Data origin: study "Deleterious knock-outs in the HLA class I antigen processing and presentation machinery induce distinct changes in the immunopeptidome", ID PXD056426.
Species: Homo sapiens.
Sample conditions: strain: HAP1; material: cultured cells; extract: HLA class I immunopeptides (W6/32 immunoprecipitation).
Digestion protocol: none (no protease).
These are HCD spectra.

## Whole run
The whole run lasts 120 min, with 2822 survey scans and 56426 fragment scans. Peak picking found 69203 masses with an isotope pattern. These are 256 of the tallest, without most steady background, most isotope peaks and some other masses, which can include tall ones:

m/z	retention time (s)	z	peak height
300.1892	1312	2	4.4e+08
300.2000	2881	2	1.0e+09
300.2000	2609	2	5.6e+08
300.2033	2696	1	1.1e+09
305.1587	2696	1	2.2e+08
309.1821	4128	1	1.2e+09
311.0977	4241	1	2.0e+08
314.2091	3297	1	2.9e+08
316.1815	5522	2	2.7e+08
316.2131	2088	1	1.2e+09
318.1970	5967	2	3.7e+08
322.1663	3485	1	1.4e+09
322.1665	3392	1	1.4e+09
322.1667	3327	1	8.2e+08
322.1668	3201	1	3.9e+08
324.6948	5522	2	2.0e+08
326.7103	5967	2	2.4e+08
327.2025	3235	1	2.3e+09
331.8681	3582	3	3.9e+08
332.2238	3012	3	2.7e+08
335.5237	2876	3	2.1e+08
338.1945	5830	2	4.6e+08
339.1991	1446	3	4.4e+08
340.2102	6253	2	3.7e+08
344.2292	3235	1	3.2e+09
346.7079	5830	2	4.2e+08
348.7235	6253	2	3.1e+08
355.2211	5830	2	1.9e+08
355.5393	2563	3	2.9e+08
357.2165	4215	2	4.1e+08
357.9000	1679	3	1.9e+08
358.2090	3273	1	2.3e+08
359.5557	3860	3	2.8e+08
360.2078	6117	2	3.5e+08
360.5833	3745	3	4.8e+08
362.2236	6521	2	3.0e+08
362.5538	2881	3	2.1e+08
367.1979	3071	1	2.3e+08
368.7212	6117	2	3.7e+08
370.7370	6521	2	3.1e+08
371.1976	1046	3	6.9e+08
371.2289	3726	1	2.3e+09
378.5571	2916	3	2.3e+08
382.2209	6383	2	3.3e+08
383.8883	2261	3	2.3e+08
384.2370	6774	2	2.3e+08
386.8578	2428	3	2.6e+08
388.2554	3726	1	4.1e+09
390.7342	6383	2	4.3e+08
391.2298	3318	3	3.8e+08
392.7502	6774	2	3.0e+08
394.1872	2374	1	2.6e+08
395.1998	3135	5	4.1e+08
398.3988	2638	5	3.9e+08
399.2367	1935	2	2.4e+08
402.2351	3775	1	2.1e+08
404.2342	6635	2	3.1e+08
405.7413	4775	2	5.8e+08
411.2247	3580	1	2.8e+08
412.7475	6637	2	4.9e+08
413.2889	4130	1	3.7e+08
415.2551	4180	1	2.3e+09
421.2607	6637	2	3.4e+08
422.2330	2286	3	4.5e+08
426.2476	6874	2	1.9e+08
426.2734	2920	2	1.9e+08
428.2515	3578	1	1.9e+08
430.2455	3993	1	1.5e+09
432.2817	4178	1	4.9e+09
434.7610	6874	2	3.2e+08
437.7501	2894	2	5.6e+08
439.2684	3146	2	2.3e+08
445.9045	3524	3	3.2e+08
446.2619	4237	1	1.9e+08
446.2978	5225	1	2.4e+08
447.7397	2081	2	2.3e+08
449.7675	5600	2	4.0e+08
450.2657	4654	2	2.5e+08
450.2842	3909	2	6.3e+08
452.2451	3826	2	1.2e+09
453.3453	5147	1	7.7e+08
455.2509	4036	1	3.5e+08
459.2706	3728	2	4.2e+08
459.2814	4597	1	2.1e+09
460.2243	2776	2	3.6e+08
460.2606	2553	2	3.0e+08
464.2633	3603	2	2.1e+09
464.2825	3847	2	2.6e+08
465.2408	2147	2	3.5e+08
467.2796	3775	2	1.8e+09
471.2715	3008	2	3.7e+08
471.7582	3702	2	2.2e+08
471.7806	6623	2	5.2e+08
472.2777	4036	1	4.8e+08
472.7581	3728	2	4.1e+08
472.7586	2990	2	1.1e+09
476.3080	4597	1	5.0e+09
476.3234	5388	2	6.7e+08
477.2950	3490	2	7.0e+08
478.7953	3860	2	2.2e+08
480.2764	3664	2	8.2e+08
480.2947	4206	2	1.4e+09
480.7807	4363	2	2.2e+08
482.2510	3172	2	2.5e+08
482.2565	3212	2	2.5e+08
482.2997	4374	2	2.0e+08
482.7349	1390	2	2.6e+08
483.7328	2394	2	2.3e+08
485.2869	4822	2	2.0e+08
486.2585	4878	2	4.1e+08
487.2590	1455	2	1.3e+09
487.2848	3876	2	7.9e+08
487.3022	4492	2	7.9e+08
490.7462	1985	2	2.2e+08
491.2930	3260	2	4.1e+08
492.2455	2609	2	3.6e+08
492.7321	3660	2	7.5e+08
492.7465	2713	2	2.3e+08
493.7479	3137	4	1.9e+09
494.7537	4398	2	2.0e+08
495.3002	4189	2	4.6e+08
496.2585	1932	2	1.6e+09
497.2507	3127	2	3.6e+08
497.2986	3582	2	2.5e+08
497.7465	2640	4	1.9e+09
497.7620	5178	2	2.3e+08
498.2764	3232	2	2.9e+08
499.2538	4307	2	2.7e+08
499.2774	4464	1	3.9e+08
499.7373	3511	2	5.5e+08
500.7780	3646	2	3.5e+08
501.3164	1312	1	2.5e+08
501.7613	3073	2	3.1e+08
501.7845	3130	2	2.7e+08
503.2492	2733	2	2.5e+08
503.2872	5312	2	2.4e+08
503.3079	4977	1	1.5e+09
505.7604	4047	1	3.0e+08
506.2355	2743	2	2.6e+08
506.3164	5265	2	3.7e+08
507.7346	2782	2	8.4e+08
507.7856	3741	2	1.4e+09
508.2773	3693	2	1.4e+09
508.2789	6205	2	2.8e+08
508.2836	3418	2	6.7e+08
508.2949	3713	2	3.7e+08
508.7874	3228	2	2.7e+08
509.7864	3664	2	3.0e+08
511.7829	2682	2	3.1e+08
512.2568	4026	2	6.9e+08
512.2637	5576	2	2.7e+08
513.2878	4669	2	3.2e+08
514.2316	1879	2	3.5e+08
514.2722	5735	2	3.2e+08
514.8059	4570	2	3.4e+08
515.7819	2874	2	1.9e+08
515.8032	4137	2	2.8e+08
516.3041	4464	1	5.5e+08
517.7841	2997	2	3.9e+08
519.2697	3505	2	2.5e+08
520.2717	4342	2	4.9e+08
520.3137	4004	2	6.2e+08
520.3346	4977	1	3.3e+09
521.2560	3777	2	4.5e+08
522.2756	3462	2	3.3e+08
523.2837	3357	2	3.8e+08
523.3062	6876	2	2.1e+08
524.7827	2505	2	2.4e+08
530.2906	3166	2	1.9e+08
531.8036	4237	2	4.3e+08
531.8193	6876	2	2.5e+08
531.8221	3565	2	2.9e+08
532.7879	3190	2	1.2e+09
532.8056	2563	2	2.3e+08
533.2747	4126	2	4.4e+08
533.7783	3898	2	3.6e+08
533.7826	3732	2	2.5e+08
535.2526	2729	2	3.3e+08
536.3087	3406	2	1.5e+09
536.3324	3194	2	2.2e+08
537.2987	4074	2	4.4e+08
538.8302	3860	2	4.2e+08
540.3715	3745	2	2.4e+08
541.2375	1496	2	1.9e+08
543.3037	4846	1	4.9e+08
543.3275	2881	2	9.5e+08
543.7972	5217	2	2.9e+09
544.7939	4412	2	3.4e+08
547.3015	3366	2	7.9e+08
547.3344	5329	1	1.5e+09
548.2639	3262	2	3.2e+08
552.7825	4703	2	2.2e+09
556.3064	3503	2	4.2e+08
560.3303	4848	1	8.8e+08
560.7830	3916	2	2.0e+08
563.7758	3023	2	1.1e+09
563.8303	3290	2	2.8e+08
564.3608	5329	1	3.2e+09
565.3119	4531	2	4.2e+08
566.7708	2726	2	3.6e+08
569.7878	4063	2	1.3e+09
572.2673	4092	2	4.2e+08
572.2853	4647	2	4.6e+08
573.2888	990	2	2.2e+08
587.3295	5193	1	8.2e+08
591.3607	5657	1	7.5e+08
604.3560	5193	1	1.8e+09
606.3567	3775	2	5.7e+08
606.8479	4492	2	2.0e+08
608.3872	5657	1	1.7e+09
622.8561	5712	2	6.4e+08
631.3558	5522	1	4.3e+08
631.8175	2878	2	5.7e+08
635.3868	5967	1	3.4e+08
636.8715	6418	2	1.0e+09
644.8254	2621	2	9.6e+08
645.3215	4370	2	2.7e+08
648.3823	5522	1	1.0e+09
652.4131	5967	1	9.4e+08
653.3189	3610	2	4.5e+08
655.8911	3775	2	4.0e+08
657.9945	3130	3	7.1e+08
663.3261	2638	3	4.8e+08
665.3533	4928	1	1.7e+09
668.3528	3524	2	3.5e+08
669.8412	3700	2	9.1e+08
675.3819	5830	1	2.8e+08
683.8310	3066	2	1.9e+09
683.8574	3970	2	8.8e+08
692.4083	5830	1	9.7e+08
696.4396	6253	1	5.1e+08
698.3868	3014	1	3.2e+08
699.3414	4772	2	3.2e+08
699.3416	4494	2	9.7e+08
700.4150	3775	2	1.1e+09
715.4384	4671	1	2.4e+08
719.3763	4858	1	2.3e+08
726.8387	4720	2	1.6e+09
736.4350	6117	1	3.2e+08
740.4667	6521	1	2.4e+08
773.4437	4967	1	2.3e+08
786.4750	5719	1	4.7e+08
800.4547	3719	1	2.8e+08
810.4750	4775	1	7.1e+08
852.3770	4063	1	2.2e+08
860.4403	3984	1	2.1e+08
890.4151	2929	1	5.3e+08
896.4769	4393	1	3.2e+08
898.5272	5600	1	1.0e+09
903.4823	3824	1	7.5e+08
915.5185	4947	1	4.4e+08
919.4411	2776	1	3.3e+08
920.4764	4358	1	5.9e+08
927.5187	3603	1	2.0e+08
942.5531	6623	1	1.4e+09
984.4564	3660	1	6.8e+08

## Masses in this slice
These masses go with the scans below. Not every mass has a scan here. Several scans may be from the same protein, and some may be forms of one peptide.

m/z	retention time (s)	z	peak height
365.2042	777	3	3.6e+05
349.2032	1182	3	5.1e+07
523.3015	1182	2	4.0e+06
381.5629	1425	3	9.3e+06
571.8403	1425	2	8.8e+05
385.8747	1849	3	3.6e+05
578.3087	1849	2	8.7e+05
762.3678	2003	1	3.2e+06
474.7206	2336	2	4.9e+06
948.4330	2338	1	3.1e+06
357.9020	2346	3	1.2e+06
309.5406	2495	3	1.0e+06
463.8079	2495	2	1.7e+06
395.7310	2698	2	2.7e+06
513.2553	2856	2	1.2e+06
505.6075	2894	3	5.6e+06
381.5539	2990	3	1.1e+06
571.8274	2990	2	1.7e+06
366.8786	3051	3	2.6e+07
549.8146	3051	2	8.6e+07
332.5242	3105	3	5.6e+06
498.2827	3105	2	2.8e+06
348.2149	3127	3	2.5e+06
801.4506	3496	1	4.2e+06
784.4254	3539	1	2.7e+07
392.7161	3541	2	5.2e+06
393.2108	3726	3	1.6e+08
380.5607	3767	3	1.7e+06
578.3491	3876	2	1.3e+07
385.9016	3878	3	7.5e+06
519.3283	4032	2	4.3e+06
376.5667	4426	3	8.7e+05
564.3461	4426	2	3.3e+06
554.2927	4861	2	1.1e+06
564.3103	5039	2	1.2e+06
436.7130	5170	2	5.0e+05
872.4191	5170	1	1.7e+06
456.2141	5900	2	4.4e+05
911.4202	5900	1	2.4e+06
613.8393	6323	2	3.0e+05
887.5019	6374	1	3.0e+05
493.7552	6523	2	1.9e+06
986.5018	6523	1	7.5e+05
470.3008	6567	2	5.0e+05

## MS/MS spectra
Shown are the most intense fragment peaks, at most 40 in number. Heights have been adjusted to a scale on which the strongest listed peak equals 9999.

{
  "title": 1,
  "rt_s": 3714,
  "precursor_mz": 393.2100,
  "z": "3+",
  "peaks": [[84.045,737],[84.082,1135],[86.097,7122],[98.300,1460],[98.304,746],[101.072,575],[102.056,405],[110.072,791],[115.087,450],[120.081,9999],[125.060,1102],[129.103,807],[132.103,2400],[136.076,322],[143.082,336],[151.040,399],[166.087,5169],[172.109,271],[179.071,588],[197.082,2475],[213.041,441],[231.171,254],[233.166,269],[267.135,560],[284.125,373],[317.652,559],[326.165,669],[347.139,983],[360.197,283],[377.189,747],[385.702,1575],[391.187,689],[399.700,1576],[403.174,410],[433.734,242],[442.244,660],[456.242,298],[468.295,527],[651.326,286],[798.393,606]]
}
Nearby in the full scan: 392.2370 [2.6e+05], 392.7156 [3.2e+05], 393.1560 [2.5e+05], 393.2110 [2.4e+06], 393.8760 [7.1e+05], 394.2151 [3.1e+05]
Sequence: KEHQQFITF
Confidence in the match: 90%
Annotated peaks:
mz,ion
120.081,imm(F)
86.097,imm(L/I)
166.087,y(1)
399.700,b(6)++
84.082,imm(K-NH3)
110.072,imm(H)
84.045,imm(E-H2O)
391.187,b(6)-NH3++
326.165,b(5)++
798.393,b(6)
101.072,imm(Q)
267.135,y(2)
317.652,b(5)-NH3++
102.056,imm(E)
456.242,b(7)++
651.326,b(5)

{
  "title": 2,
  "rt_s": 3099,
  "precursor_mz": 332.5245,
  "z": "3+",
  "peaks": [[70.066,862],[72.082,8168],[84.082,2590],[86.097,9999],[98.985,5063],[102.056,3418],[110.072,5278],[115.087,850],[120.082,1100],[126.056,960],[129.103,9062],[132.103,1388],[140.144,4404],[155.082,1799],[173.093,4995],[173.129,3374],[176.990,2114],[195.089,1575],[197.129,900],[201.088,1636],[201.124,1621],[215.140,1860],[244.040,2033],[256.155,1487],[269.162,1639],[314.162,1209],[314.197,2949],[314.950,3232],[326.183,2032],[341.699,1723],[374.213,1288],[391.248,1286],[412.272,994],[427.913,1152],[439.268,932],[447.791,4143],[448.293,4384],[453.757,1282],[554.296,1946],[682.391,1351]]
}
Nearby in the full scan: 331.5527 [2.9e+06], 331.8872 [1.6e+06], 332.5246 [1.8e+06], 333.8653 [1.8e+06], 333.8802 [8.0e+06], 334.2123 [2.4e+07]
Sequence: AEIKDIGHL
Confidence in the match: 99%
Annotated peaks:
mz,ion
86.097,imm(L/I)
110.072,imm(H)
173.093,a(2)
102.056,imm(E)
84.082,imm(K-NH3)
326.183,y(3)
554.296,y(5)
341.699,y(6)++
269.162,y(2)
201.088,b(2)
132.103,y(1)
682.391,y(6)
453.757,y(8)-H2O++
439.268,y(4)

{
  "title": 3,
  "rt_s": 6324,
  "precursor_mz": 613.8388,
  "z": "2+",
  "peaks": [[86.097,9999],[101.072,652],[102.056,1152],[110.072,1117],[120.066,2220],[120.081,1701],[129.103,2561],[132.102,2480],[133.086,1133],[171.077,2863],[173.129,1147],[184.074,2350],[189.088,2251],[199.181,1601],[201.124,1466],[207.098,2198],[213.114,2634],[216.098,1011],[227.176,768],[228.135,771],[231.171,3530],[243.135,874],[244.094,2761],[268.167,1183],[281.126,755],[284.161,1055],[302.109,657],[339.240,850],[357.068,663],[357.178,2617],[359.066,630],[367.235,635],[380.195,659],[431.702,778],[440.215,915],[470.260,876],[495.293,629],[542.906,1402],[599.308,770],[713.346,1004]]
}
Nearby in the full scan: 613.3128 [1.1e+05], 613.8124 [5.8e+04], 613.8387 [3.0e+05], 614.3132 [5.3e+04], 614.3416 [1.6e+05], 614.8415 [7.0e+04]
Sequence: NELLENPSVVL
Confidence in the match: 99%
Annotated peaks:
mz,ion
86.097,imm(L/I)
231.171,y(2)
244.094,b(2)
357.178,b(3)
132.102,y(1)
102.056,imm(E)
284.161,int PSV
216.098,a(2)
713.346,b(6)
470.260,b(4)
599.308,b(5)

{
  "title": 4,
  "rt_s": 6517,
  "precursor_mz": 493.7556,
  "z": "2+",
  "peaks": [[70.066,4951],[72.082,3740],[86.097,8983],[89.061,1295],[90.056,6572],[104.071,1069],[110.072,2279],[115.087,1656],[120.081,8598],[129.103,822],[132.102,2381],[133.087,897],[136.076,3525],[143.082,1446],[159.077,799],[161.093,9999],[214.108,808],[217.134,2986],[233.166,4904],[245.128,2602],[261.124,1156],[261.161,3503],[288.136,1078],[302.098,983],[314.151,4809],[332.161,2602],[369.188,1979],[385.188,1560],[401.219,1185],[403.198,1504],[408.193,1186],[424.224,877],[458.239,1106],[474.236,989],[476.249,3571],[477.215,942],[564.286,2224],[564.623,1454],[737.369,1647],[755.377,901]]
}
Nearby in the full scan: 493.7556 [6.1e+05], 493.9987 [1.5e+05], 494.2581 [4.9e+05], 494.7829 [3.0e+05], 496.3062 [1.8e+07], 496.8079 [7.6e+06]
Sequence: FLYPFSAAA
Confidence in the match: 98%
Annotated peaks:
mz,ion
161.093,y(2)
86.097,imm(L/I)
120.081,imm(F)
90.056,y(1)
70.066,imm(P)
233.166,a(2)
314.151,int PFS-H2O
136.076,imm(Y)
261.161,b(2)
217.134,int PF-CO
245.128,int PF
332.161,int PFS
737.369,b(6)-H2O
403.198,int PFSA
143.082,y(2)-H2O
408.193,int YPF
261.124,int YP
474.236,int PFSAA
755.377,b(6)
424.224,b(3)
159.077,int SA

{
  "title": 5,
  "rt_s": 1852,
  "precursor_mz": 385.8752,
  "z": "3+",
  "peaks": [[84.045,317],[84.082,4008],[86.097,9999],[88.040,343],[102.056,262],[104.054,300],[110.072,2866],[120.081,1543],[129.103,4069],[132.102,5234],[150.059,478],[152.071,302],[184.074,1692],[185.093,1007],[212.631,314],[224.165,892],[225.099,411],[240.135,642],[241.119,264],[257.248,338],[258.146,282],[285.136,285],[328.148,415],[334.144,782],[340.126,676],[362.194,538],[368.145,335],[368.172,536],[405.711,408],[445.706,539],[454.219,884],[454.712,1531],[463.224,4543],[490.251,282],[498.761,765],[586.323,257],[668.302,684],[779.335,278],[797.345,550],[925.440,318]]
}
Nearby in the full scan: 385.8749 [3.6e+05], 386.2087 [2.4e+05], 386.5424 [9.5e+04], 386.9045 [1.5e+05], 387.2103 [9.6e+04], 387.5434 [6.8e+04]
Sequence: KETVQHSDVL
Confidence in the match: 99%
Annotated peaks:
mz,ion
86.097,imm(L/I)
132.102,y(1)
463.224,b(8)++
84.082,imm(K-NH3)
110.072,imm(H)
454.712,b(8)-NH3++
454.219,b(8)-H2O++
340.126,int HSD
240.135,b(2)-H2O
362.194,b(6)++
225.099,int HS
405.711,b(7)++
88.040,imm(D)
925.440,b(8)
84.045,imm(E-H2O)
258.146,b(2)
241.119,b(2)-NH3
102.056,imm(E)
586.323,b(5)

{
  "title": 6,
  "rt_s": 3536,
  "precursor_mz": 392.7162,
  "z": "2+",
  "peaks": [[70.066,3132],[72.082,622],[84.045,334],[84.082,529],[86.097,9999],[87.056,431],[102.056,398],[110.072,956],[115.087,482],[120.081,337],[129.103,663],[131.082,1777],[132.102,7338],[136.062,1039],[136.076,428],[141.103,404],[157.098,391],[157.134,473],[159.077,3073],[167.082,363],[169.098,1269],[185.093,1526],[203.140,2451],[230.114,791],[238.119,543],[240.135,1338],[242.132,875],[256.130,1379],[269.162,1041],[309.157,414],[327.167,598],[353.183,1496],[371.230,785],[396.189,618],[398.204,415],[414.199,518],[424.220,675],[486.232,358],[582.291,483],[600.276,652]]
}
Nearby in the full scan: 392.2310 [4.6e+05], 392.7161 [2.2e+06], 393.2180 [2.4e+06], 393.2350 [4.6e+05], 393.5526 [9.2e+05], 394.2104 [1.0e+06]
Sequence: SAAPSPAAL
Confidence in the match: 95%
Annotated peaks:
mz,ion
86.097,imm(L/I)
132.102,y(1)
70.066,imm(P)
159.077,b(2)
203.140,y(2)
131.082,a(2)
185.093,int PS
353.183,int APSP
256.130,int APS
240.135,int AAP
169.098,int AP
230.114,b(3)
371.230,y(4)
424.220,int PSPAA
396.189,b(5)-H2O
327.167,b(4)
238.119,int APS-H2O
414.199,b(5)
582.291,b(7)
309.157,b(4)-H2O
141.103,int AP-CO
157.098,int PS-CO
167.082,int PS-H2O

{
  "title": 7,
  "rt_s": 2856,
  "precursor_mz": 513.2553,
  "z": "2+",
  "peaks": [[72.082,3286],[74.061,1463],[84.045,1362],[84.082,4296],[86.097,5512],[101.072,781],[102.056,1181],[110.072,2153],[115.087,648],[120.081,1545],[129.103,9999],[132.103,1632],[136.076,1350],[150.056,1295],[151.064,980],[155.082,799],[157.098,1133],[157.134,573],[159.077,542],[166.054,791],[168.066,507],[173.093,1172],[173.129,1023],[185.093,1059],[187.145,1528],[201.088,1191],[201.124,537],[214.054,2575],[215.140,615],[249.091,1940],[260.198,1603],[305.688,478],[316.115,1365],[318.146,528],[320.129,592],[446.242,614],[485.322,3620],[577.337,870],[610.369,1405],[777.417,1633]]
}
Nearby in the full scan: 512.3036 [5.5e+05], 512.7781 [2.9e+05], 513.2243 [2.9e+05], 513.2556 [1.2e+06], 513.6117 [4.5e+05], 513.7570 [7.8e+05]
Sequence: TM(ox)AEGPYKI
Confidence in the match: 99%
Annotated peaks:
mz,ion
86.097,imm(L/I)
84.082,imm(K-NH3)
249.091,b(2)
777.417,y(7)
132.103,y(1)
260.198,y(2)
74.061,a(1)
84.045,imm(E-H2O)
136.076,imm(Y)
102.056,imm(E)
185.093,b(2)-CH4SO
577.337,y(5)
446.242,int GPYK
320.129,b(3)
318.146,int GPY

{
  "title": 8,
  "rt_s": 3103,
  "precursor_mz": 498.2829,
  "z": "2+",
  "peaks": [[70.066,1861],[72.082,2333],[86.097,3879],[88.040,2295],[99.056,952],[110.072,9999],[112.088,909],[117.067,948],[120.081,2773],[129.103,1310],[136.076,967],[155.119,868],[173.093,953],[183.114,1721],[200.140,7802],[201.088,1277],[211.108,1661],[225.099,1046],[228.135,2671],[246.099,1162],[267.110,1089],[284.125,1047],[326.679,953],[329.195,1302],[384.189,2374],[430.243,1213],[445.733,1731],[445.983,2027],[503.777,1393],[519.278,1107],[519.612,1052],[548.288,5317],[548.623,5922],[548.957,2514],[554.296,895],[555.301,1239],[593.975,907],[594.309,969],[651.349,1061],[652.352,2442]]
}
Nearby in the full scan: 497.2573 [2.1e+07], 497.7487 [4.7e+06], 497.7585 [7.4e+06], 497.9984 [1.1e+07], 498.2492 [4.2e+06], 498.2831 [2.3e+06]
Sequence: AEIKDIGHL
Confidence in the match: 90%
Annotated peaks:
mz,ion
110.072,imm(H)
86.097,imm(L/I)
88.040,imm(D)
201.088,b(2)
173.093,a(2)
554.296,y(5)

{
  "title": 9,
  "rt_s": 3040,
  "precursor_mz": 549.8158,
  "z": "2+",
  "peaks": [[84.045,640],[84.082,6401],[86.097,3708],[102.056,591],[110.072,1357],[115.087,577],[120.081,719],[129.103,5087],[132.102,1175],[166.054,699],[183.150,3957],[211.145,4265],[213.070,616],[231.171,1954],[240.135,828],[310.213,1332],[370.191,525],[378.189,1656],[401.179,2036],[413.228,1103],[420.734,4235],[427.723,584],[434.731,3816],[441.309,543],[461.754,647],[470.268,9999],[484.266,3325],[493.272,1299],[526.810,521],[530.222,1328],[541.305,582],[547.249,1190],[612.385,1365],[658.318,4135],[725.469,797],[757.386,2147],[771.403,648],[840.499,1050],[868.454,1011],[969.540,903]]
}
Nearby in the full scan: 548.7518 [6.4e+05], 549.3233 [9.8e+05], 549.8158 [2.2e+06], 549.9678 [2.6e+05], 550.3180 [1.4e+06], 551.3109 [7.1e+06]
Sequence: REDEKPLVL
Confidence in the match: 99%
Annotated peaks:
mz,ion
84.082,imm(K-NH3)
658.318,b(5)
434.731,b(7)++
86.097,imm(L/I)
484.266,b(8)++
401.179,b(3)
231.171,y(2)
378.189,b(6)++
310.213,int PLV
530.222,b(4)
132.102,y(1)
868.454,b(7)
84.045,imm(E-H2O)
102.056,imm(E)
541.305,precursor-NH3++
441.309,y(4)

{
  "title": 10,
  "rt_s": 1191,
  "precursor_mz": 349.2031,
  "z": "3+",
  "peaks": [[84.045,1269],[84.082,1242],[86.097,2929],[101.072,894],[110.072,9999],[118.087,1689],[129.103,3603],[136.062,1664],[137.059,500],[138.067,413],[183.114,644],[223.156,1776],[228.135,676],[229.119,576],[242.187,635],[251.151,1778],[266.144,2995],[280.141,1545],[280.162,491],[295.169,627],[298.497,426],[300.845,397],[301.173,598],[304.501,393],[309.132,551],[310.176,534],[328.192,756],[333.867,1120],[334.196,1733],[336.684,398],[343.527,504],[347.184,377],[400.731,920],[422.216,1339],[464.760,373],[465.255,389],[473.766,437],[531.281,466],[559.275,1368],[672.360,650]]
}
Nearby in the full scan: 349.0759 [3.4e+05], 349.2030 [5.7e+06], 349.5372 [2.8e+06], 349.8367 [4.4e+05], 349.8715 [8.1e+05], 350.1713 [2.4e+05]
Sequence: HLNGHIKQV
Confidence in the match: 99%
Annotated peaks:
mz,ion
110.072,imm(H)
86.097,imm(L/I)
251.151,b(2)
223.156,a(2)
118.087,y(1)
280.141,b(5)++
559.275,b(5)
422.216,b(4)
84.045,imm(Q-NH3)
84.082,imm(K-NH3)
400.731,b(7)++
101.072,imm(Q)
228.135,y(2)-H2O
672.360,b(6)
242.187,int IK
229.119,y(2)-NH3
309.132,int NGH
343.527,precursor-NH3+++
531.281,a(5)
336.684,b(6)++
347.184,b(3)-H2O
464.760,b(8)++

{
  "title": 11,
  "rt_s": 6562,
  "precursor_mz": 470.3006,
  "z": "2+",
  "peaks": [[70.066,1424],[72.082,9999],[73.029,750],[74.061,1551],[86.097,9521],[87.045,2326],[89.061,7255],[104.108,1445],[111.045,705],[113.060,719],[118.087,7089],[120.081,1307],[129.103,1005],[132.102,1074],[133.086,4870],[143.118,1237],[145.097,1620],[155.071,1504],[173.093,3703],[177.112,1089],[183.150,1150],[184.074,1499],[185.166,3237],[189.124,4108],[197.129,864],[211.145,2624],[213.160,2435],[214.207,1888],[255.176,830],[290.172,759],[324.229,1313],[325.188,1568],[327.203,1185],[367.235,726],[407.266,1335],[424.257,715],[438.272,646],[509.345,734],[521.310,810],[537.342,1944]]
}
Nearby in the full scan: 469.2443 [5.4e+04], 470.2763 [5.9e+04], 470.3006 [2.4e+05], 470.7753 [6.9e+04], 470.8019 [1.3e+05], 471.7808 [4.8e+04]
Sequence: VLNPLITAV
Confidence in the match: 98%
Annotated peaks:
mz,ion
72.082,imm(V)
86.097,imm(L/I)
118.087,y(1)
189.124,y(2)
173.093,int TA
185.166,a(2)
211.145,int PL
213.160,b(2)
537.342,b(5)
145.097,int TA-CO
325.188,int LNP
74.061,imm(T)
70.066,imm(P)
324.229,int PLI
327.203,b(3)
183.150,int PL-CO
290.172,y(3)
509.345,a(5)
424.257,b(4)
438.272,int LNPL

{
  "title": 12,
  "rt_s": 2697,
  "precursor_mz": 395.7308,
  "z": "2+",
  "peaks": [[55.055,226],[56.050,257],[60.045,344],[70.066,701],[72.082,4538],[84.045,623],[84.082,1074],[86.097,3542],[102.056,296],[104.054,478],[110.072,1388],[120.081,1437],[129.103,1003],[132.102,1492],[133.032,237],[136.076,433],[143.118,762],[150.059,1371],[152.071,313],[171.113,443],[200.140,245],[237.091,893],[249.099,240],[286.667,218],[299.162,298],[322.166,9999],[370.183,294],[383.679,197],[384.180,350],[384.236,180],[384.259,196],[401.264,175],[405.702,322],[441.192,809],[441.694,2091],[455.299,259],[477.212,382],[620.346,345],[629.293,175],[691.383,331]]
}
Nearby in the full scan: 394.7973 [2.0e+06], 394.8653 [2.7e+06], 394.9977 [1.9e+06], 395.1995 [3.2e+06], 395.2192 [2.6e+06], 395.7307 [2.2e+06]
Sequence: VAKVGVSM
Confidence in the match: 99%
Annotated peaks:
mz,ion
72.082,imm(V)
150.059,y(1)
84.082,imm(K-NH3)
237.091,y(2)
143.118,a(2)
104.054,imm(M)
171.113,b(2)
620.346,y(6)
60.045,imm(S)
691.383,y(7)
455.299,b(5)
384.259,int KVGV

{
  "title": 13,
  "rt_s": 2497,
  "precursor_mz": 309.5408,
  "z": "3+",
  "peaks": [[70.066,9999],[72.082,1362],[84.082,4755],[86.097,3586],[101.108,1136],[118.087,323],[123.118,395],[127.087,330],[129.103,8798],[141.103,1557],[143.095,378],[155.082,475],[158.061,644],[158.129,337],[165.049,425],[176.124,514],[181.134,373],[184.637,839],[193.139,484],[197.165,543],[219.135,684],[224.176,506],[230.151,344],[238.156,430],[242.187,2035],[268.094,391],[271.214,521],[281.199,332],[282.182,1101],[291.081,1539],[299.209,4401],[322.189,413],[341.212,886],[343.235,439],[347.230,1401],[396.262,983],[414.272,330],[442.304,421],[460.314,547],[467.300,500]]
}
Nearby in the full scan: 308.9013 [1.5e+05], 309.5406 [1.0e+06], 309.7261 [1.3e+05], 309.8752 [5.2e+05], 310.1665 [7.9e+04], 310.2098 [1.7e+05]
Sequence: KIGPALKTV
Confidence in the match: 85%
Close rivals: KLGPALKLS [10%]
The evidence is split between these peptides.
Annotated peaks (top candidate):
mz,ion
70.066,imm(P)
84.082,imm(K-NH3)
299.209,b(3)
86.097,imm(L/I)
242.187,b(2)
141.103,b(3)-H2O++
347.230,y(3)
72.082,imm(V)
101.108,a(1)
282.182,b(3)-NH3
396.262,b(4)
219.135,y(2)
460.314,y(4)
271.214,a(3)
224.176,b(2)-H2O
467.300,b(5)
155.082,int GP
343.235,int LKT
442.304,y(4)-H2O
230.151,int KT
281.199,b(3)-H2O
414.272,int ALKT
127.087,int GP-CO
118.087,y(1)

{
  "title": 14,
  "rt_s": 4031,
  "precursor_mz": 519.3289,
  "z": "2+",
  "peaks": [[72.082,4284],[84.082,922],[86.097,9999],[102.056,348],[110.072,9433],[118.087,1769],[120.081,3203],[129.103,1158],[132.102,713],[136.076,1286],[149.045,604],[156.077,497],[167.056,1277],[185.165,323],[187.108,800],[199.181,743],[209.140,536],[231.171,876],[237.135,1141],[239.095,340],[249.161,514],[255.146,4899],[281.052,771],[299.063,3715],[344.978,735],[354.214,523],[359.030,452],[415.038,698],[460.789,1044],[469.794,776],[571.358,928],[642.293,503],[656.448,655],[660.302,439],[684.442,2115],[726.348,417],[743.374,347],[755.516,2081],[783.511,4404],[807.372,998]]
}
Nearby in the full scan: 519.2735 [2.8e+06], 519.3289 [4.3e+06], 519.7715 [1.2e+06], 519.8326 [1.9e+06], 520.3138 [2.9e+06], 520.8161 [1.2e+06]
Sequence: RITSLIVHV
Confidence in the match: 85%
Annotated peaks:
mz,ion
86.097,imm(L/I)
110.072,imm(H)
255.146,y(2)
783.511,b(7)
72.082,imm(V)
684.442,b(6)
755.516,a(7)
118.087,y(1)
237.135,y(2)-H2O
460.789,b(8)++
571.358,b(5)
656.448,a(6)
354.214,y(3)

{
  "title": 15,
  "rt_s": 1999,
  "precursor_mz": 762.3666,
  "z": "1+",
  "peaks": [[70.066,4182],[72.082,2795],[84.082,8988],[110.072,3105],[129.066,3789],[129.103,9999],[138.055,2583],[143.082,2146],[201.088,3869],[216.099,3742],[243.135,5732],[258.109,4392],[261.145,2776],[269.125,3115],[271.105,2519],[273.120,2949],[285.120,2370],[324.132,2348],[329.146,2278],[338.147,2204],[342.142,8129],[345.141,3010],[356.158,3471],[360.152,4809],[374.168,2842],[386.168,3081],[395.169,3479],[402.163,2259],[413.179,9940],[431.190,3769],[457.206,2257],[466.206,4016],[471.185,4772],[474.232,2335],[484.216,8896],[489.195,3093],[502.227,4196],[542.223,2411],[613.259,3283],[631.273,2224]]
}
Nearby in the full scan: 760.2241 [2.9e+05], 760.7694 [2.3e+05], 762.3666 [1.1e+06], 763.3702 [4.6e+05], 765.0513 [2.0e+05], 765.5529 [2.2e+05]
Sequence: AASGSGAEL
Confidence in the match: 99%
Annotated peaks:
mz,ion
413.179,b(6)-H2O
484.216,b(7)-H2O
243.135,y(2)-H2O
258.109,int GAE
502.227,b(7)
431.190,b(6)
216.099,int ASG
356.158,b(5)-H2O
613.259,b(8)-H2O
269.125,b(4)-H2O
345.141,int SGAE
273.120,int GSGA
374.168,b(5)
261.145,y(2)
474.232,a(7)
631.273,b(8)
143.082,b(2)

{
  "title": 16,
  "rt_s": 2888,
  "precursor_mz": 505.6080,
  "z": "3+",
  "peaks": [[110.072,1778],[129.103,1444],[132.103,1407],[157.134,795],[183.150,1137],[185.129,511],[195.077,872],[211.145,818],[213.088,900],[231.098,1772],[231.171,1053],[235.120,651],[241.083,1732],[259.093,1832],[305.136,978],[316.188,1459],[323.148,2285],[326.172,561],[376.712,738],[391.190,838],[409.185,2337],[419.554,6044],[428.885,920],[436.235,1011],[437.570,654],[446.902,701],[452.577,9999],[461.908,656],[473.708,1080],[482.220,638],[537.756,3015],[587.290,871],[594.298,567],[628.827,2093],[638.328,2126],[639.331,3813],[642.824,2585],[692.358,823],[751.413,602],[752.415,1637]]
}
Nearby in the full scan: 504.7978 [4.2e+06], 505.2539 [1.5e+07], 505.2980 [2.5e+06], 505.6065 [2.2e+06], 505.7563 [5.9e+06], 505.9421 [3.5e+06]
Against scan 9, the neutral mass is about 416.19 Da heavier. The peaks in common include scan 9's y(1) and y(2). Moved by the same mass, divided by the ion's charge: that scan's b(7)++ to 642.824 (b(10)++ here), b(8)++ to 692.358 (b(11)++ here).
Sequence: REMREDEKPLVL
Confidence in the match: 90%
Annotated peaks:
mz,ion
537.756,b(8)++
642.824,b(10)++
409.185,b(6)++
132.103,y(1)
473.708,b(7)++
231.171,y(2)
692.358,b(11)++

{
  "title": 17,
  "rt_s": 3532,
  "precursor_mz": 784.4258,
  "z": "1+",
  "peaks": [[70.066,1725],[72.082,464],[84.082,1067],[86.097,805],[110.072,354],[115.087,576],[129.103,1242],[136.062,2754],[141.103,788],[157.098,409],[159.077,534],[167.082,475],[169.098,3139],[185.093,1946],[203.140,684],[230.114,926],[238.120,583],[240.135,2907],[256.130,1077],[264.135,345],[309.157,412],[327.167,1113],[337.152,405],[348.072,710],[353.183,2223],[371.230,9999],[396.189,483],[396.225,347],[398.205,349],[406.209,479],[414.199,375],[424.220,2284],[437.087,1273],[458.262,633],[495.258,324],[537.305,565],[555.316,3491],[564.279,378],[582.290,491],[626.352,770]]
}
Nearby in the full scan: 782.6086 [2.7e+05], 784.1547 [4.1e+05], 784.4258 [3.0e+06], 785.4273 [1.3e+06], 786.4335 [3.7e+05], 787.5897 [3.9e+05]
Same neutral mass as scan 6, in a different charge state and at about the same time. The peaks in common include that scan's b(2), b(3), b(4), b(5), b(7), y(2) and y(4).
Sequence: SAAPSPAAL
Confidence in the match: 99%
Annotated peaks:
mz,ion
371.230,y(4)
555.316,y(6)
169.098,int AP
240.135,int AAP
424.220,int PSPAA
353.183,int APSP
185.093,int PS
70.066,imm(P)
327.167,b(4)
256.130,int APS
230.114,b(3)
86.097,imm(L/I)
141.103,int AP-CO
626.352,y(7)
203.140,y(2)
458.262,y(5)
238.120,int APS-H2O
537.305,y(6)-H2O
159.077,b(2)
582.290,b(7)
396.189,b(5)-H2O
167.082,int PS-H2O
309.157,b(4)-H2O
157.098,int PS-CO
564.279,b(7)-H2O
414.199,b(5)

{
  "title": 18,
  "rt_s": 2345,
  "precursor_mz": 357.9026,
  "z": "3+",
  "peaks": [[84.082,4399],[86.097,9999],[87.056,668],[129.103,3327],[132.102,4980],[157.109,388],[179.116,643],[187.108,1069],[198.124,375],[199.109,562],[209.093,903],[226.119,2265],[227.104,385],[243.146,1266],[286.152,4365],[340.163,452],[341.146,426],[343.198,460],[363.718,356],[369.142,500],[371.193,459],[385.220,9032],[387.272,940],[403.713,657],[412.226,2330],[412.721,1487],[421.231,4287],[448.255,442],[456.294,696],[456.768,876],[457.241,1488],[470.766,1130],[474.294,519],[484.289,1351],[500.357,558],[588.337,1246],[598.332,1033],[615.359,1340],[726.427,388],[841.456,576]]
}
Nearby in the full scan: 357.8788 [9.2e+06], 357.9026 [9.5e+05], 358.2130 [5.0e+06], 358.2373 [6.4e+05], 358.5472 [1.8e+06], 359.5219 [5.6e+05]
Sequence: KEVSKLVRL
Confidence in the match: 55%
Annotated peaks:
mz,ion
86.097,imm(L/I)
132.102,y(1)
84.082,imm(K-NH3)
387.272,y(3)
500.357,y(4)
Apparently also in the isolation window: REVVNKDVL/3 at m/z 357.88, with b(2) 286.152, b(3) 385.220, y(4) 474.294, b(4) 484.289, y(5) 588.337, b(5) 598.332, b(6) 726.427, b(7) 841.456

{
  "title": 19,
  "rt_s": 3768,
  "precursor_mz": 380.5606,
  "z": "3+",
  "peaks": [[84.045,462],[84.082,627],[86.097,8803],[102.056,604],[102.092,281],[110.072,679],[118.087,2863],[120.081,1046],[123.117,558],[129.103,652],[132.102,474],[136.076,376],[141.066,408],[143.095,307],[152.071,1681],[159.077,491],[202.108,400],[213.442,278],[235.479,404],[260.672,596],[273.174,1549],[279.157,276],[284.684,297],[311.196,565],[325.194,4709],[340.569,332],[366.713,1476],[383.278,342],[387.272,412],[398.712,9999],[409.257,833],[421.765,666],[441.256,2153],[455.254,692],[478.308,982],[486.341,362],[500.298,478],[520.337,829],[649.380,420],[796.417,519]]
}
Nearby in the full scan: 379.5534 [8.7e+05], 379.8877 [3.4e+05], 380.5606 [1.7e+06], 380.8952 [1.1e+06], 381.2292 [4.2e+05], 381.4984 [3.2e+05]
Sequence: RLLHEM(ox)ILV
Confidence in the match: 99%
Annotated peaks:
mz,ion
398.712,b(6)++
86.097,imm(L/I)
325.194,b(5)++
118.087,y(1)
520.337,b(4)
455.254,b(7)++
110.072,imm(H)
102.056,imm(E)
260.672,b(4)++
796.417,b(6)
84.045,imm(E-H2O)
649.380,b(5)
383.278,b(3)

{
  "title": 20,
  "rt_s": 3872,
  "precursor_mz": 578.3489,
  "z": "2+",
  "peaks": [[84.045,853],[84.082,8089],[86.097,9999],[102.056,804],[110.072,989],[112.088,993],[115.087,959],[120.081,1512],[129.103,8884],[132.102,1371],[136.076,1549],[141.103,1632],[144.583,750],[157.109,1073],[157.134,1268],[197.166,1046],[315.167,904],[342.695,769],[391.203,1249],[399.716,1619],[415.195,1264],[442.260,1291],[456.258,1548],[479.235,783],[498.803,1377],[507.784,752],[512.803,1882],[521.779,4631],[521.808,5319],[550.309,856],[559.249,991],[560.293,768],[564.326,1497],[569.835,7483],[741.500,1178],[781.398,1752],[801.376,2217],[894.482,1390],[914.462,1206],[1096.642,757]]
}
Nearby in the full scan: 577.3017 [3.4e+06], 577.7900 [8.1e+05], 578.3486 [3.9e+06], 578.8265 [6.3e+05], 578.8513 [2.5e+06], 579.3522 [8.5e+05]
Sequence: REEIRNIIL
Confidence in the match: 99%
Annotated peaks:
mz,ion
86.097,imm(L/I)
569.835,precursor-NH3++
512.803,b(8)++
781.398,b(6)-NH3
399.716,b(6)++
456.258,b(7)++
894.482,b(7)-NH3
132.102,y(1)
415.195,b(3)
391.203,b(6)-NH3++
741.500,y(6)
112.088,imm(R-NH3)
84.045,imm(E-H2O)
102.056,imm(E)
342.695,b(5)++

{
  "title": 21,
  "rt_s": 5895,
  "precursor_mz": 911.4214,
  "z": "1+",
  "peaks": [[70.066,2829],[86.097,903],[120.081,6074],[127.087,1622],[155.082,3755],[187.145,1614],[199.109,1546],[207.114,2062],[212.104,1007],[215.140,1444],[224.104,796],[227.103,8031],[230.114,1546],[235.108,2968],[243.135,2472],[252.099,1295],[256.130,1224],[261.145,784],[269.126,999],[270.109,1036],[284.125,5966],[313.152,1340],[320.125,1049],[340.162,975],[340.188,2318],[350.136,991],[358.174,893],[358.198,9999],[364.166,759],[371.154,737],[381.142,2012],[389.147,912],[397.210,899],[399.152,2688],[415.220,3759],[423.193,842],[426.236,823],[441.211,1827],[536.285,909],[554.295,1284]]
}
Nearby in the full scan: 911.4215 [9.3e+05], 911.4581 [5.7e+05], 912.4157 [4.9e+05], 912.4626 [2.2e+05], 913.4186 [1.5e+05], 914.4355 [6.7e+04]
Sequence: FSFDGPEI
Confidence in the match: 90%
Annotated peaks:
mz,ion
358.198,y(3)
120.081,imm(F)
284.125,int GPE
415.220,y(4)
235.108,b(2)
70.066,imm(P)
399.152,int DGPE
243.135,y(2)-H2O
340.188,y(3)-H2O
207.114,a(2)
320.125,int FDG
270.109,int DGP
350.136,int SFD
86.097,imm(L/I)
397.210,y(4)-H2O
261.145,y(2)

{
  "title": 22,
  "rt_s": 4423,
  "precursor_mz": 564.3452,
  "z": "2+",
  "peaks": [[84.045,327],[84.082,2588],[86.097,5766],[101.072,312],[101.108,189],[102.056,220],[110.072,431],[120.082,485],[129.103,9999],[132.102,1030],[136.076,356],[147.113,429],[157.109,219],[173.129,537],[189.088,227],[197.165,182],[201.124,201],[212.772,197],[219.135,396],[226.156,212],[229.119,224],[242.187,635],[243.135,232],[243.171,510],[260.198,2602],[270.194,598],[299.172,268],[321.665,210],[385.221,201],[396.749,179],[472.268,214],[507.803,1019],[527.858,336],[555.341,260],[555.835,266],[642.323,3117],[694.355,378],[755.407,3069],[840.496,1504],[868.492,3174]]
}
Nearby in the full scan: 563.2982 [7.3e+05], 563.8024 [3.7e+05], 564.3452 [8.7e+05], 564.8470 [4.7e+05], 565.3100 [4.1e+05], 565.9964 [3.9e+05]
Sequence: REQLDIIKI
Confidence in the match: 99%
Annotated peaks:
mz,ion
86.097,imm(L/I)
868.492,b(7)
642.323,b(5)
755.407,b(6)
260.198,y(2)
84.082,imm(K-NH3)
840.496,a(7)
132.102,y(1)
242.187,y(2)-H2O
243.171,y(2)-NH3
84.045,imm(E-H2O)
101.072,imm(Q)
555.835,precursor-NH3++
555.341,precursor-H2O++
229.119,int LD
102.056,imm(E)
321.665,b(5)++
201.124,int LD-CO
101.108,imm(K)

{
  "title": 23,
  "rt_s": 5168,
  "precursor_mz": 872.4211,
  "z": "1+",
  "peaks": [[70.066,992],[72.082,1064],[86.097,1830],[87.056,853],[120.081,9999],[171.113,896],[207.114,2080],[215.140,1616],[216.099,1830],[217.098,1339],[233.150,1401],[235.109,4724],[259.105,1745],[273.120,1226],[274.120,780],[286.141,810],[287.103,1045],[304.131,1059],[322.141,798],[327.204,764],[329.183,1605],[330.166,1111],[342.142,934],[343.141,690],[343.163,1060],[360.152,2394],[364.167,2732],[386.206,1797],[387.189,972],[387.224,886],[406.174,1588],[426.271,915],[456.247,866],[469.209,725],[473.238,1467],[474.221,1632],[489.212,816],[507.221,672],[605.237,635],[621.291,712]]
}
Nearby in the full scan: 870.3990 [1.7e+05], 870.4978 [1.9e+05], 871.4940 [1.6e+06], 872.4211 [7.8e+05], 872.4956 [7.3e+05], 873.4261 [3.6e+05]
Sequence: FSFSGNTL
Confidence in the match: 90%
Annotated peaks:
mz,ion
120.081,imm(F)
235.109,b(2)
360.152,int SGNT
207.114,a(2)
86.097,imm(L/I)
216.099,int NT
386.206,y(4)-H2O
259.105,int SGN
474.221,y(5)-NH3
215.140,y(2)-H2O
329.183,y(3)-H2O
406.174,int FSGN
473.238,y(5)-H2O
233.150,y(2)
273.120,int GNT
304.131,int SFS-H2O
387.189,y(4)-NH3
87.056,imm(N)
322.141,int SFS
469.209,b(4)
621.291,y(6)-NH3

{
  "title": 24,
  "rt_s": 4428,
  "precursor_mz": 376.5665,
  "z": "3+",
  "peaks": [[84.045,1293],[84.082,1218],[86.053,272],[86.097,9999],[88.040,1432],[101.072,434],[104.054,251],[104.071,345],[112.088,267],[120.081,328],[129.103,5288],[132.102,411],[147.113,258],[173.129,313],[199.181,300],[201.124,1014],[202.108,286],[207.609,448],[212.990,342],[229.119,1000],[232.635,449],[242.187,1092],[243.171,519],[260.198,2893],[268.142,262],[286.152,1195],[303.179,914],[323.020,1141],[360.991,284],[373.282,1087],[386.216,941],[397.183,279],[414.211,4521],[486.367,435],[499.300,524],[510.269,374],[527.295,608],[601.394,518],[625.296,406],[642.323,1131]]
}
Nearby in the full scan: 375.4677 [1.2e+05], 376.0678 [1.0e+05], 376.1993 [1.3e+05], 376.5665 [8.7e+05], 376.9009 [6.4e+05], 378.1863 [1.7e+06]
The same neutral mass as scan 22, at another charge and at about the same time. The peaks in common include scan 22's b(5), y(1) and y(2).
Sequence: REQLDIIKI
Confidence in the match: 99%
Annotated peaks:
mz,ion
86.097,imm(L/I)
414.211,b(3)
260.198,y(2)
88.040,imm(D)
84.045,imm(E-H2O)
84.082,imm(K-NH3)
286.152,b(2)
642.323,b(5)
242.187,y(2)-H2O
373.282,y(3)
201.124,int LD-CO
229.119,int LD
386.216,a(3)
527.295,b(4)
499.300,a(4)
243.171,y(2)-NH3
601.394,y(5)
207.609,b(3)++
486.367,y(4)
101.072,imm(Q)
132.102,y(1)
625.296,b(5)-NH3
510.269,b(4)-NH3
397.183,b(3)-NH3
112.088,imm(R-NH3)
268.142,b(2)-H2O

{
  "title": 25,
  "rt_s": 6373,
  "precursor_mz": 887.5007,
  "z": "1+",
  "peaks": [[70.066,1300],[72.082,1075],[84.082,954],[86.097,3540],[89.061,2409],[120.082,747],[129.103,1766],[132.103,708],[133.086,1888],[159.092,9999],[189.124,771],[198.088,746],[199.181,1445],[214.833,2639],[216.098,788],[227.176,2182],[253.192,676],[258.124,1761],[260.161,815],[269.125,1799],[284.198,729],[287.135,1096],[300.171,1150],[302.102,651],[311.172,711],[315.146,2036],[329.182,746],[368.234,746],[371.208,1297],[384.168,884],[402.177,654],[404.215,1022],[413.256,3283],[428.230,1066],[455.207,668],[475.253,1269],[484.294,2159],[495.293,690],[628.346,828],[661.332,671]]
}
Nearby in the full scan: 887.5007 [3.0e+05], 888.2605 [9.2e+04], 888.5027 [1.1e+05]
Sequence: LLWAGSAGL
Confidence in the match: 99%
Annotated peaks:
mz,ion
159.092,imm(W)
86.097,imm(L/I)
413.256,b(3)
227.176,b(2)
484.294,b(4)
315.146,int WAG
258.124,int WA
199.181,a(2)
371.208,int LWA
475.253,y(6)
300.171,int LW
287.135,int AGSA
428.230,int LWAG
404.215,y(5)
628.346,b(6)
260.161,y(3)
216.098,int AGS
189.124,y(2)
198.088,int AGS-H2O
329.182,y(4)-H2O
132.103,y(1)
661.332,y(7)
402.177,int WAGS

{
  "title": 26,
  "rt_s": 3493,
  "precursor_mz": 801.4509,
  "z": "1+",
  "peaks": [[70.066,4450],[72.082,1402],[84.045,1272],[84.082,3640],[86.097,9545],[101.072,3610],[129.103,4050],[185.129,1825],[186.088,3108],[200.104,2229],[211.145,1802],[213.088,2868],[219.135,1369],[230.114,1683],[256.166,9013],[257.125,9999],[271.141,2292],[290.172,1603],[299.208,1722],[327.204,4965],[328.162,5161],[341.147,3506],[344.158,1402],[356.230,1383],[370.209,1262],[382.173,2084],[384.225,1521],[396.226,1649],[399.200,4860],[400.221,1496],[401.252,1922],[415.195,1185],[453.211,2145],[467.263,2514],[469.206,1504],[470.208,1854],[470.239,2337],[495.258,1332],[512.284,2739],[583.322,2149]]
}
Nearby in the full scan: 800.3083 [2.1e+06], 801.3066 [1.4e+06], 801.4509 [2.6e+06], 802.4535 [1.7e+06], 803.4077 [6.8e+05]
Sequence: AAIAGQASL
Confidence in the match: 70%
Close rivals: AQAQLASL [30%]
The evidence is split between these peptides.
Annotated peaks (top candidate):
mz,ion
257.125,int AGQ
86.097,imm(L/I)
256.166,b(3)
328.162,int AGQA
327.204,b(4)
101.072,imm(Q)
512.284,b(6)
583.322,b(7)
299.208,a(4)
290.172,y(3)
384.225,b(5)
400.221,y(4)-H2O
344.158,int GQAS
356.230,a(5)
219.135,y(2)
495.258,b(6)-NH3
84.045,imm(Q-NH3)
370.209,int IAGQ

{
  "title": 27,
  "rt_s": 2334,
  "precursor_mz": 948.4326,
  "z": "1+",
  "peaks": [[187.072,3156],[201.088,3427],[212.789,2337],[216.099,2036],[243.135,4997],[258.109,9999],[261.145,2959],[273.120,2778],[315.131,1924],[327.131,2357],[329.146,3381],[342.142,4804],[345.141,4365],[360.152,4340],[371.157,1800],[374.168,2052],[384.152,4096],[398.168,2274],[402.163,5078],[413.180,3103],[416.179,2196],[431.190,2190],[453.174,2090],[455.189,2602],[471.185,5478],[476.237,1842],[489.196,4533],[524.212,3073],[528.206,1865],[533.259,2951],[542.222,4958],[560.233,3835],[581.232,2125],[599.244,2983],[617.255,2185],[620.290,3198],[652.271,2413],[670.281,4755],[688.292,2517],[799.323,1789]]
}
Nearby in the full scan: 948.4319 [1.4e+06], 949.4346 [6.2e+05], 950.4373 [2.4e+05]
Relative to scan 15, this peptide measures about 186.07 Da heavier. Shared peaks include scan 15's y(2). Moved by the same mass: scan 15's b(2) to 329.146 (b(4) here), b(5) to 560.233 (b(7) here), b(6) to 617.255 (b(8) here), b(7) to 688.292 (b(9) here).
Sequence: GEAASGSGAEL
Confidence in the match: 99%
Annotated peaks:
mz,ion
258.109,b(3)
243.135,y(2)-H2O
542.222,b(7)-H2O
670.281,b(9)-H2O
345.141,int SGAE
560.233,b(7)
201.088,int EA
329.146,b(4)
620.290,y(7)
187.072,b(2)
599.244,b(8)-H2O
261.145,y(2)
533.259,y(6)
273.120,int GSGA
455.189,b(6)-H2O
688.292,b(9)
398.168,b(5)-H2O
416.179,b(5)
617.255,b(8)
216.099,int ASG
476.237,y(5)
799.323,b(10)-H2O

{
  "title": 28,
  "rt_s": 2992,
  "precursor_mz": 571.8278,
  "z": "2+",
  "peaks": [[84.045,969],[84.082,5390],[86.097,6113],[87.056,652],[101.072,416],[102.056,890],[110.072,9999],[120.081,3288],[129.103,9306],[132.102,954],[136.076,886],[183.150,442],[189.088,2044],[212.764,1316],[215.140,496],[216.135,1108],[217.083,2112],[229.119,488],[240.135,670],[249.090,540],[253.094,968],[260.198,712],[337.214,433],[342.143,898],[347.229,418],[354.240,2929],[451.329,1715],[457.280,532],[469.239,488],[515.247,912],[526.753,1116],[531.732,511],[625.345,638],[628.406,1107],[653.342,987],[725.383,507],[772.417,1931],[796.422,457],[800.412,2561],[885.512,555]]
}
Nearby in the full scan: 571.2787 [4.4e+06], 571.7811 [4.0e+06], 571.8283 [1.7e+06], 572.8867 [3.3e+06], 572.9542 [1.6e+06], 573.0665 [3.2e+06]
Sequence: KEAADPLASKL
Confidence in the match: 99%
Annotated peaks:
mz,ion
86.097,imm(L/I)
84.082,imm(K-NH3)
628.406,y(6)
84.045,imm(E-H2O)
132.102,y(1)
515.247,b(5)
102.056,imm(E)
260.198,y(2)
240.135,b(2)-H2O
885.512,y(9)
725.383,b(7)
796.422,b(8)
347.229,y(3)

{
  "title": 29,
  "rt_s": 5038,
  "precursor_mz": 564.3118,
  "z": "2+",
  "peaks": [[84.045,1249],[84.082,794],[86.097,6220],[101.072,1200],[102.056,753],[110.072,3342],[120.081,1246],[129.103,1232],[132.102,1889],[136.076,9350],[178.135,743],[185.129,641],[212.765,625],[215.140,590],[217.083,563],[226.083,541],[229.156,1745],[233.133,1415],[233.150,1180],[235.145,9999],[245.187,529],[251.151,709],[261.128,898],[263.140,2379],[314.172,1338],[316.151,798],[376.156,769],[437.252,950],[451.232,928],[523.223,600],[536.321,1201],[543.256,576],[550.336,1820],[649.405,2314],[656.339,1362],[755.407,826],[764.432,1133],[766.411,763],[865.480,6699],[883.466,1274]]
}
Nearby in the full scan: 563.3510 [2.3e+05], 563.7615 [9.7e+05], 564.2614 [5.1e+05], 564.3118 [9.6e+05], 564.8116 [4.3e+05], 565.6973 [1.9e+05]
Sequence: YVTDVLYRV
Confidence in the match: 99%
Annotated peaks:
mz,ion
235.145,a(2)
136.076,imm(Y)
865.480,y(7)
86.097,imm(L/I)
263.140,b(2)
649.405,y(5)
550.336,y(4)
764.432,y(6)
437.252,y(3)
316.151,int VTD
217.083,int TD

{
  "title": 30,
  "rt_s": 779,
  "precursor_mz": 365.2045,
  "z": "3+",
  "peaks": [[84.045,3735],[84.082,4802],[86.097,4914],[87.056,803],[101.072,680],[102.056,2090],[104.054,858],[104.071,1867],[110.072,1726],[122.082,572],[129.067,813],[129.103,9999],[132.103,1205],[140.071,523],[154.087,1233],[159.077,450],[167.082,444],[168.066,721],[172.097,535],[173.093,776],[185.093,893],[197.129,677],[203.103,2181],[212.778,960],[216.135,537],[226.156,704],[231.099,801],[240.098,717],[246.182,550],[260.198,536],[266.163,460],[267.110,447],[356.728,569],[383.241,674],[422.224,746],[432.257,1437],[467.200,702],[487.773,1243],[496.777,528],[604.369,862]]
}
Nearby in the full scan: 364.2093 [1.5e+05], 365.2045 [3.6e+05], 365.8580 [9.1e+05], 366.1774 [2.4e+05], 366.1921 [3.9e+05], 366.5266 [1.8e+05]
Sequence: TEMKKESKL
Confidence in the match: 99%
Annotated peaks:
mz,ion
86.097,imm(L/I)
84.082,imm(K-NH3)
84.045,imm(E-H2O)
203.103,a(2)
102.056,imm(E)
432.257,y(7)++
487.773,y(8)-H2O++
132.103,y(1)
604.369,y(5)
104.054,imm(M)
231.099,b(2)
260.198,y(2)
496.777,y(8)++

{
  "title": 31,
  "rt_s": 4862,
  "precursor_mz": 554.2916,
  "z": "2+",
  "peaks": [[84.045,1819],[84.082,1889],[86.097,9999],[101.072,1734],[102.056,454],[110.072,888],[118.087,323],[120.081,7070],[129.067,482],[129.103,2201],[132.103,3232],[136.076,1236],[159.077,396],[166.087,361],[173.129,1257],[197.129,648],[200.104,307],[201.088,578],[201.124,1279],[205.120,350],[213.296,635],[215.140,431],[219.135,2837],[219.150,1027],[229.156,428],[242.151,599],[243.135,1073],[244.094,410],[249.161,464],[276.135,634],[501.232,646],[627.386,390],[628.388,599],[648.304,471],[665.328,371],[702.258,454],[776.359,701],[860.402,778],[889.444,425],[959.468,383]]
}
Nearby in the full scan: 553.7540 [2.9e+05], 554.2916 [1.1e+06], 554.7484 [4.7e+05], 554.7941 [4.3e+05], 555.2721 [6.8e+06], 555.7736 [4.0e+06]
Sequence: KEDQFQLSL
Confidence in the match: 99%
Annotated peaks:
mz,ion
86.097,imm(L/I)
120.081,imm(F)
132.103,y(1)
219.135,y(2)
84.082,imm(K-NH3)
84.045,imm(E-H2O)
101.072,imm(Q)
201.124,y(2)-H2O
776.359,b(6)
501.232,b(4)
276.135,int QF
242.151,int QL
648.304,b(5)
102.056,imm(E)
889.444,b(7)
244.094,int DQ

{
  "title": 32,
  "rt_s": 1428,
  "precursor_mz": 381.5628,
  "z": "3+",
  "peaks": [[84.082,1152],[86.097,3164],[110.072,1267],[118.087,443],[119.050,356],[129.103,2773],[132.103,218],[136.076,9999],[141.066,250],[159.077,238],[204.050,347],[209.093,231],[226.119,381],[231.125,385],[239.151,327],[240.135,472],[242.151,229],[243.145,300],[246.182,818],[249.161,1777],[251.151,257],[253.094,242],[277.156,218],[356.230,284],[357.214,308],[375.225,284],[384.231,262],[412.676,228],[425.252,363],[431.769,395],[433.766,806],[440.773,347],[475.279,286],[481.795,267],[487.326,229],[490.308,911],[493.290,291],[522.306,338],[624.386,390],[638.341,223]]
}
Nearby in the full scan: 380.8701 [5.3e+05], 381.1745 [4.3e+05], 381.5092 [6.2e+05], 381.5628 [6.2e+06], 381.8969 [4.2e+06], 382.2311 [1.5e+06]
Sequence: YLNKHIQKV
Confidence in the match: 99%
Annotated peaks:
mz,ion
136.076,imm(Y)
86.097,imm(L/I)
249.161,a(2)
110.072,imm(H)
84.082,imm(K-NH3)
490.308,y(8)++
246.182,y(2)
433.766,y(7)++
118.087,y(1)
624.386,y(5)
425.252,y(7)-NH3++
357.214,y(3)-NH3
243.145,int NK
493.290,int LNKH
356.230,y(3)-H2O
481.795,y(8)-NH3++
251.151,int HI
242.151,int IQ
487.326,y(4)
638.341,b(5)-H2O
277.156,b(2)

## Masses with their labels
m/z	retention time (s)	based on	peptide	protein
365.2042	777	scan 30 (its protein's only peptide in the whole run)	TEMKKESKL	RFC1 (rests on one peptide)
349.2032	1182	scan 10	HLNGHIKQV	PATZ1
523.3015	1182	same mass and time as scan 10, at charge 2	HLNGHIKQV	PATZ1
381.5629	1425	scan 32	YLNKHIQKV	PATZ1
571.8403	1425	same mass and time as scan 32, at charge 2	YLNKHIQKV	PATZ1
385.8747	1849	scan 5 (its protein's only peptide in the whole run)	KETVQHSDVL	PYCR1 (rests on one peptide)
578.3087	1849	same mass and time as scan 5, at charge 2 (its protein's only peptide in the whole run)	KETVQHSDVL	PYCR1 (rests on one peptide)
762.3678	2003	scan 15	AASGSGAEL	FAM8A1
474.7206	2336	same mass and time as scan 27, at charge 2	GEAASGSGAEL	FAM8A1
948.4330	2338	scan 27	GEAASGSGAEL	FAM8A1
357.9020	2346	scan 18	KEVSKLVRL (uncertain)	ARHGEF26, if the peptide is right
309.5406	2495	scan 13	KIGPALKTV	SMG1
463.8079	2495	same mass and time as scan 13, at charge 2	KIGPALKTV	SMG1
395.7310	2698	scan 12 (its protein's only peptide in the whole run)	VAKVGVSM	TMEM14C (rests on one peptide)
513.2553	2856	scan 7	TM(ox)AEGPYKI	GANAB
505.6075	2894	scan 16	REMREDEKPLVL	NAT14
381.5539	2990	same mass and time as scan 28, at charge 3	KEAADPLASKL	COPB1
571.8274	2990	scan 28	KEAADPLASKL	COPB1
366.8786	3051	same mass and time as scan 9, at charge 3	REDEKPLVL	NAT14
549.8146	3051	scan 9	REDEKPLVL	NAT14
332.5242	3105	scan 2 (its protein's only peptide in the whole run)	AEIKDIGHL	RNF227 (rests on one peptide)
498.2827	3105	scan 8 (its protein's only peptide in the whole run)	AEIKDIGHL	RNF227 (rests on one peptide)
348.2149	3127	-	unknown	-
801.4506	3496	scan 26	AAIAGQASL (uncertain)	PATZ1, if the peptide is right
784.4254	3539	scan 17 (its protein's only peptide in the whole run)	SAAPSPAAL	F8A1 (rests on one peptide)
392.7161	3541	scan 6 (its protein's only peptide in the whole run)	SAAPSPAAL	F8A1 (rests on one peptide)
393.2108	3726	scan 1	KEHQQFITF	GPAM
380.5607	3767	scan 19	RLLHEM(ox)ILV	COPB1
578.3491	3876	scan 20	REEIRNIIL	SENP6
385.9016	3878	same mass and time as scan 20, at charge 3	REEIRNIIL	SENP6
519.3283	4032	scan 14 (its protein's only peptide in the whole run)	RITSLIVHV	ZNF260 (rests on one peptide)
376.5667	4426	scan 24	REQLDIIKI	FAM199X
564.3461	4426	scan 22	REQLDIIKI	FAM199X
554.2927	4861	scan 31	KEDQFQLSL	COPB1
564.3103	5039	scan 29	YVTDVLYRV	SMG1
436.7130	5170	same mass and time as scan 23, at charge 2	FSFSGNTL	GANAB
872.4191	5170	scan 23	FSFSGNTL	GANAB
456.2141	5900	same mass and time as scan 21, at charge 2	FSFDGPEI	NAP1L1
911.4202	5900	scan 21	FSFDGPEI	NAP1L1
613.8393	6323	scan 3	NELLENPSVVL	ARHGEF26
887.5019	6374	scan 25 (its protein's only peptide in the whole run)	LLWAGSAGL	AGPAT1 (rests on one peptide)
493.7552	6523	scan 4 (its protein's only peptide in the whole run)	FLYPFSAAA	COL26A1 (rests on one peptide)
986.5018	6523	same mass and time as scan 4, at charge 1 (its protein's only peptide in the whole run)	FLYPFSAAA	COL26A1 (rests on one peptide)
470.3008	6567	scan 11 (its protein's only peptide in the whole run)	VLNPLITAV	FAM114A2 (rests on one peptide)

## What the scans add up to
- Scans 7 and 23: 2 peptides of Neutral alpha-glucosidase AB (GANAB, Q14697). These scans cover residues 141-149 and 865-872 of its 944 residues.
- Scans 9 and 16: 2 peptides of Probable N-acetyltransferase 14 (NAT14, Q8WUY8). These scans cover residues 9-20 of its 206 residues.
- Scans 10 and 32: 2 peptides of POZ-, AT hook-, and zinc finger-containing protein 1 (PATZ1, Q9HBE1). These scans cover residues 427-435 and 619-627 of its 687 residues. Scan 26 may belong here too.
- Scans 13 and 29: 2 peptides of Serine/threonine-protein kinase SMG1 (SMG1, Q96Q15). These scans cover residues 428-436 and 2256-2264 of its 3661 residues.
- Scans 15 and 27: 2 peptides of Protein FAM8A1 (FAM8A1, Q9UBU6). These scans cover residues 77-87 of its 413 residues.
- Scans 19, 28 and 31: 3 peptides of Coatomer subunit beta (COPB1, P53618). These scans cover residues 93-101, 685-693 and 703-713 of its 953 residues.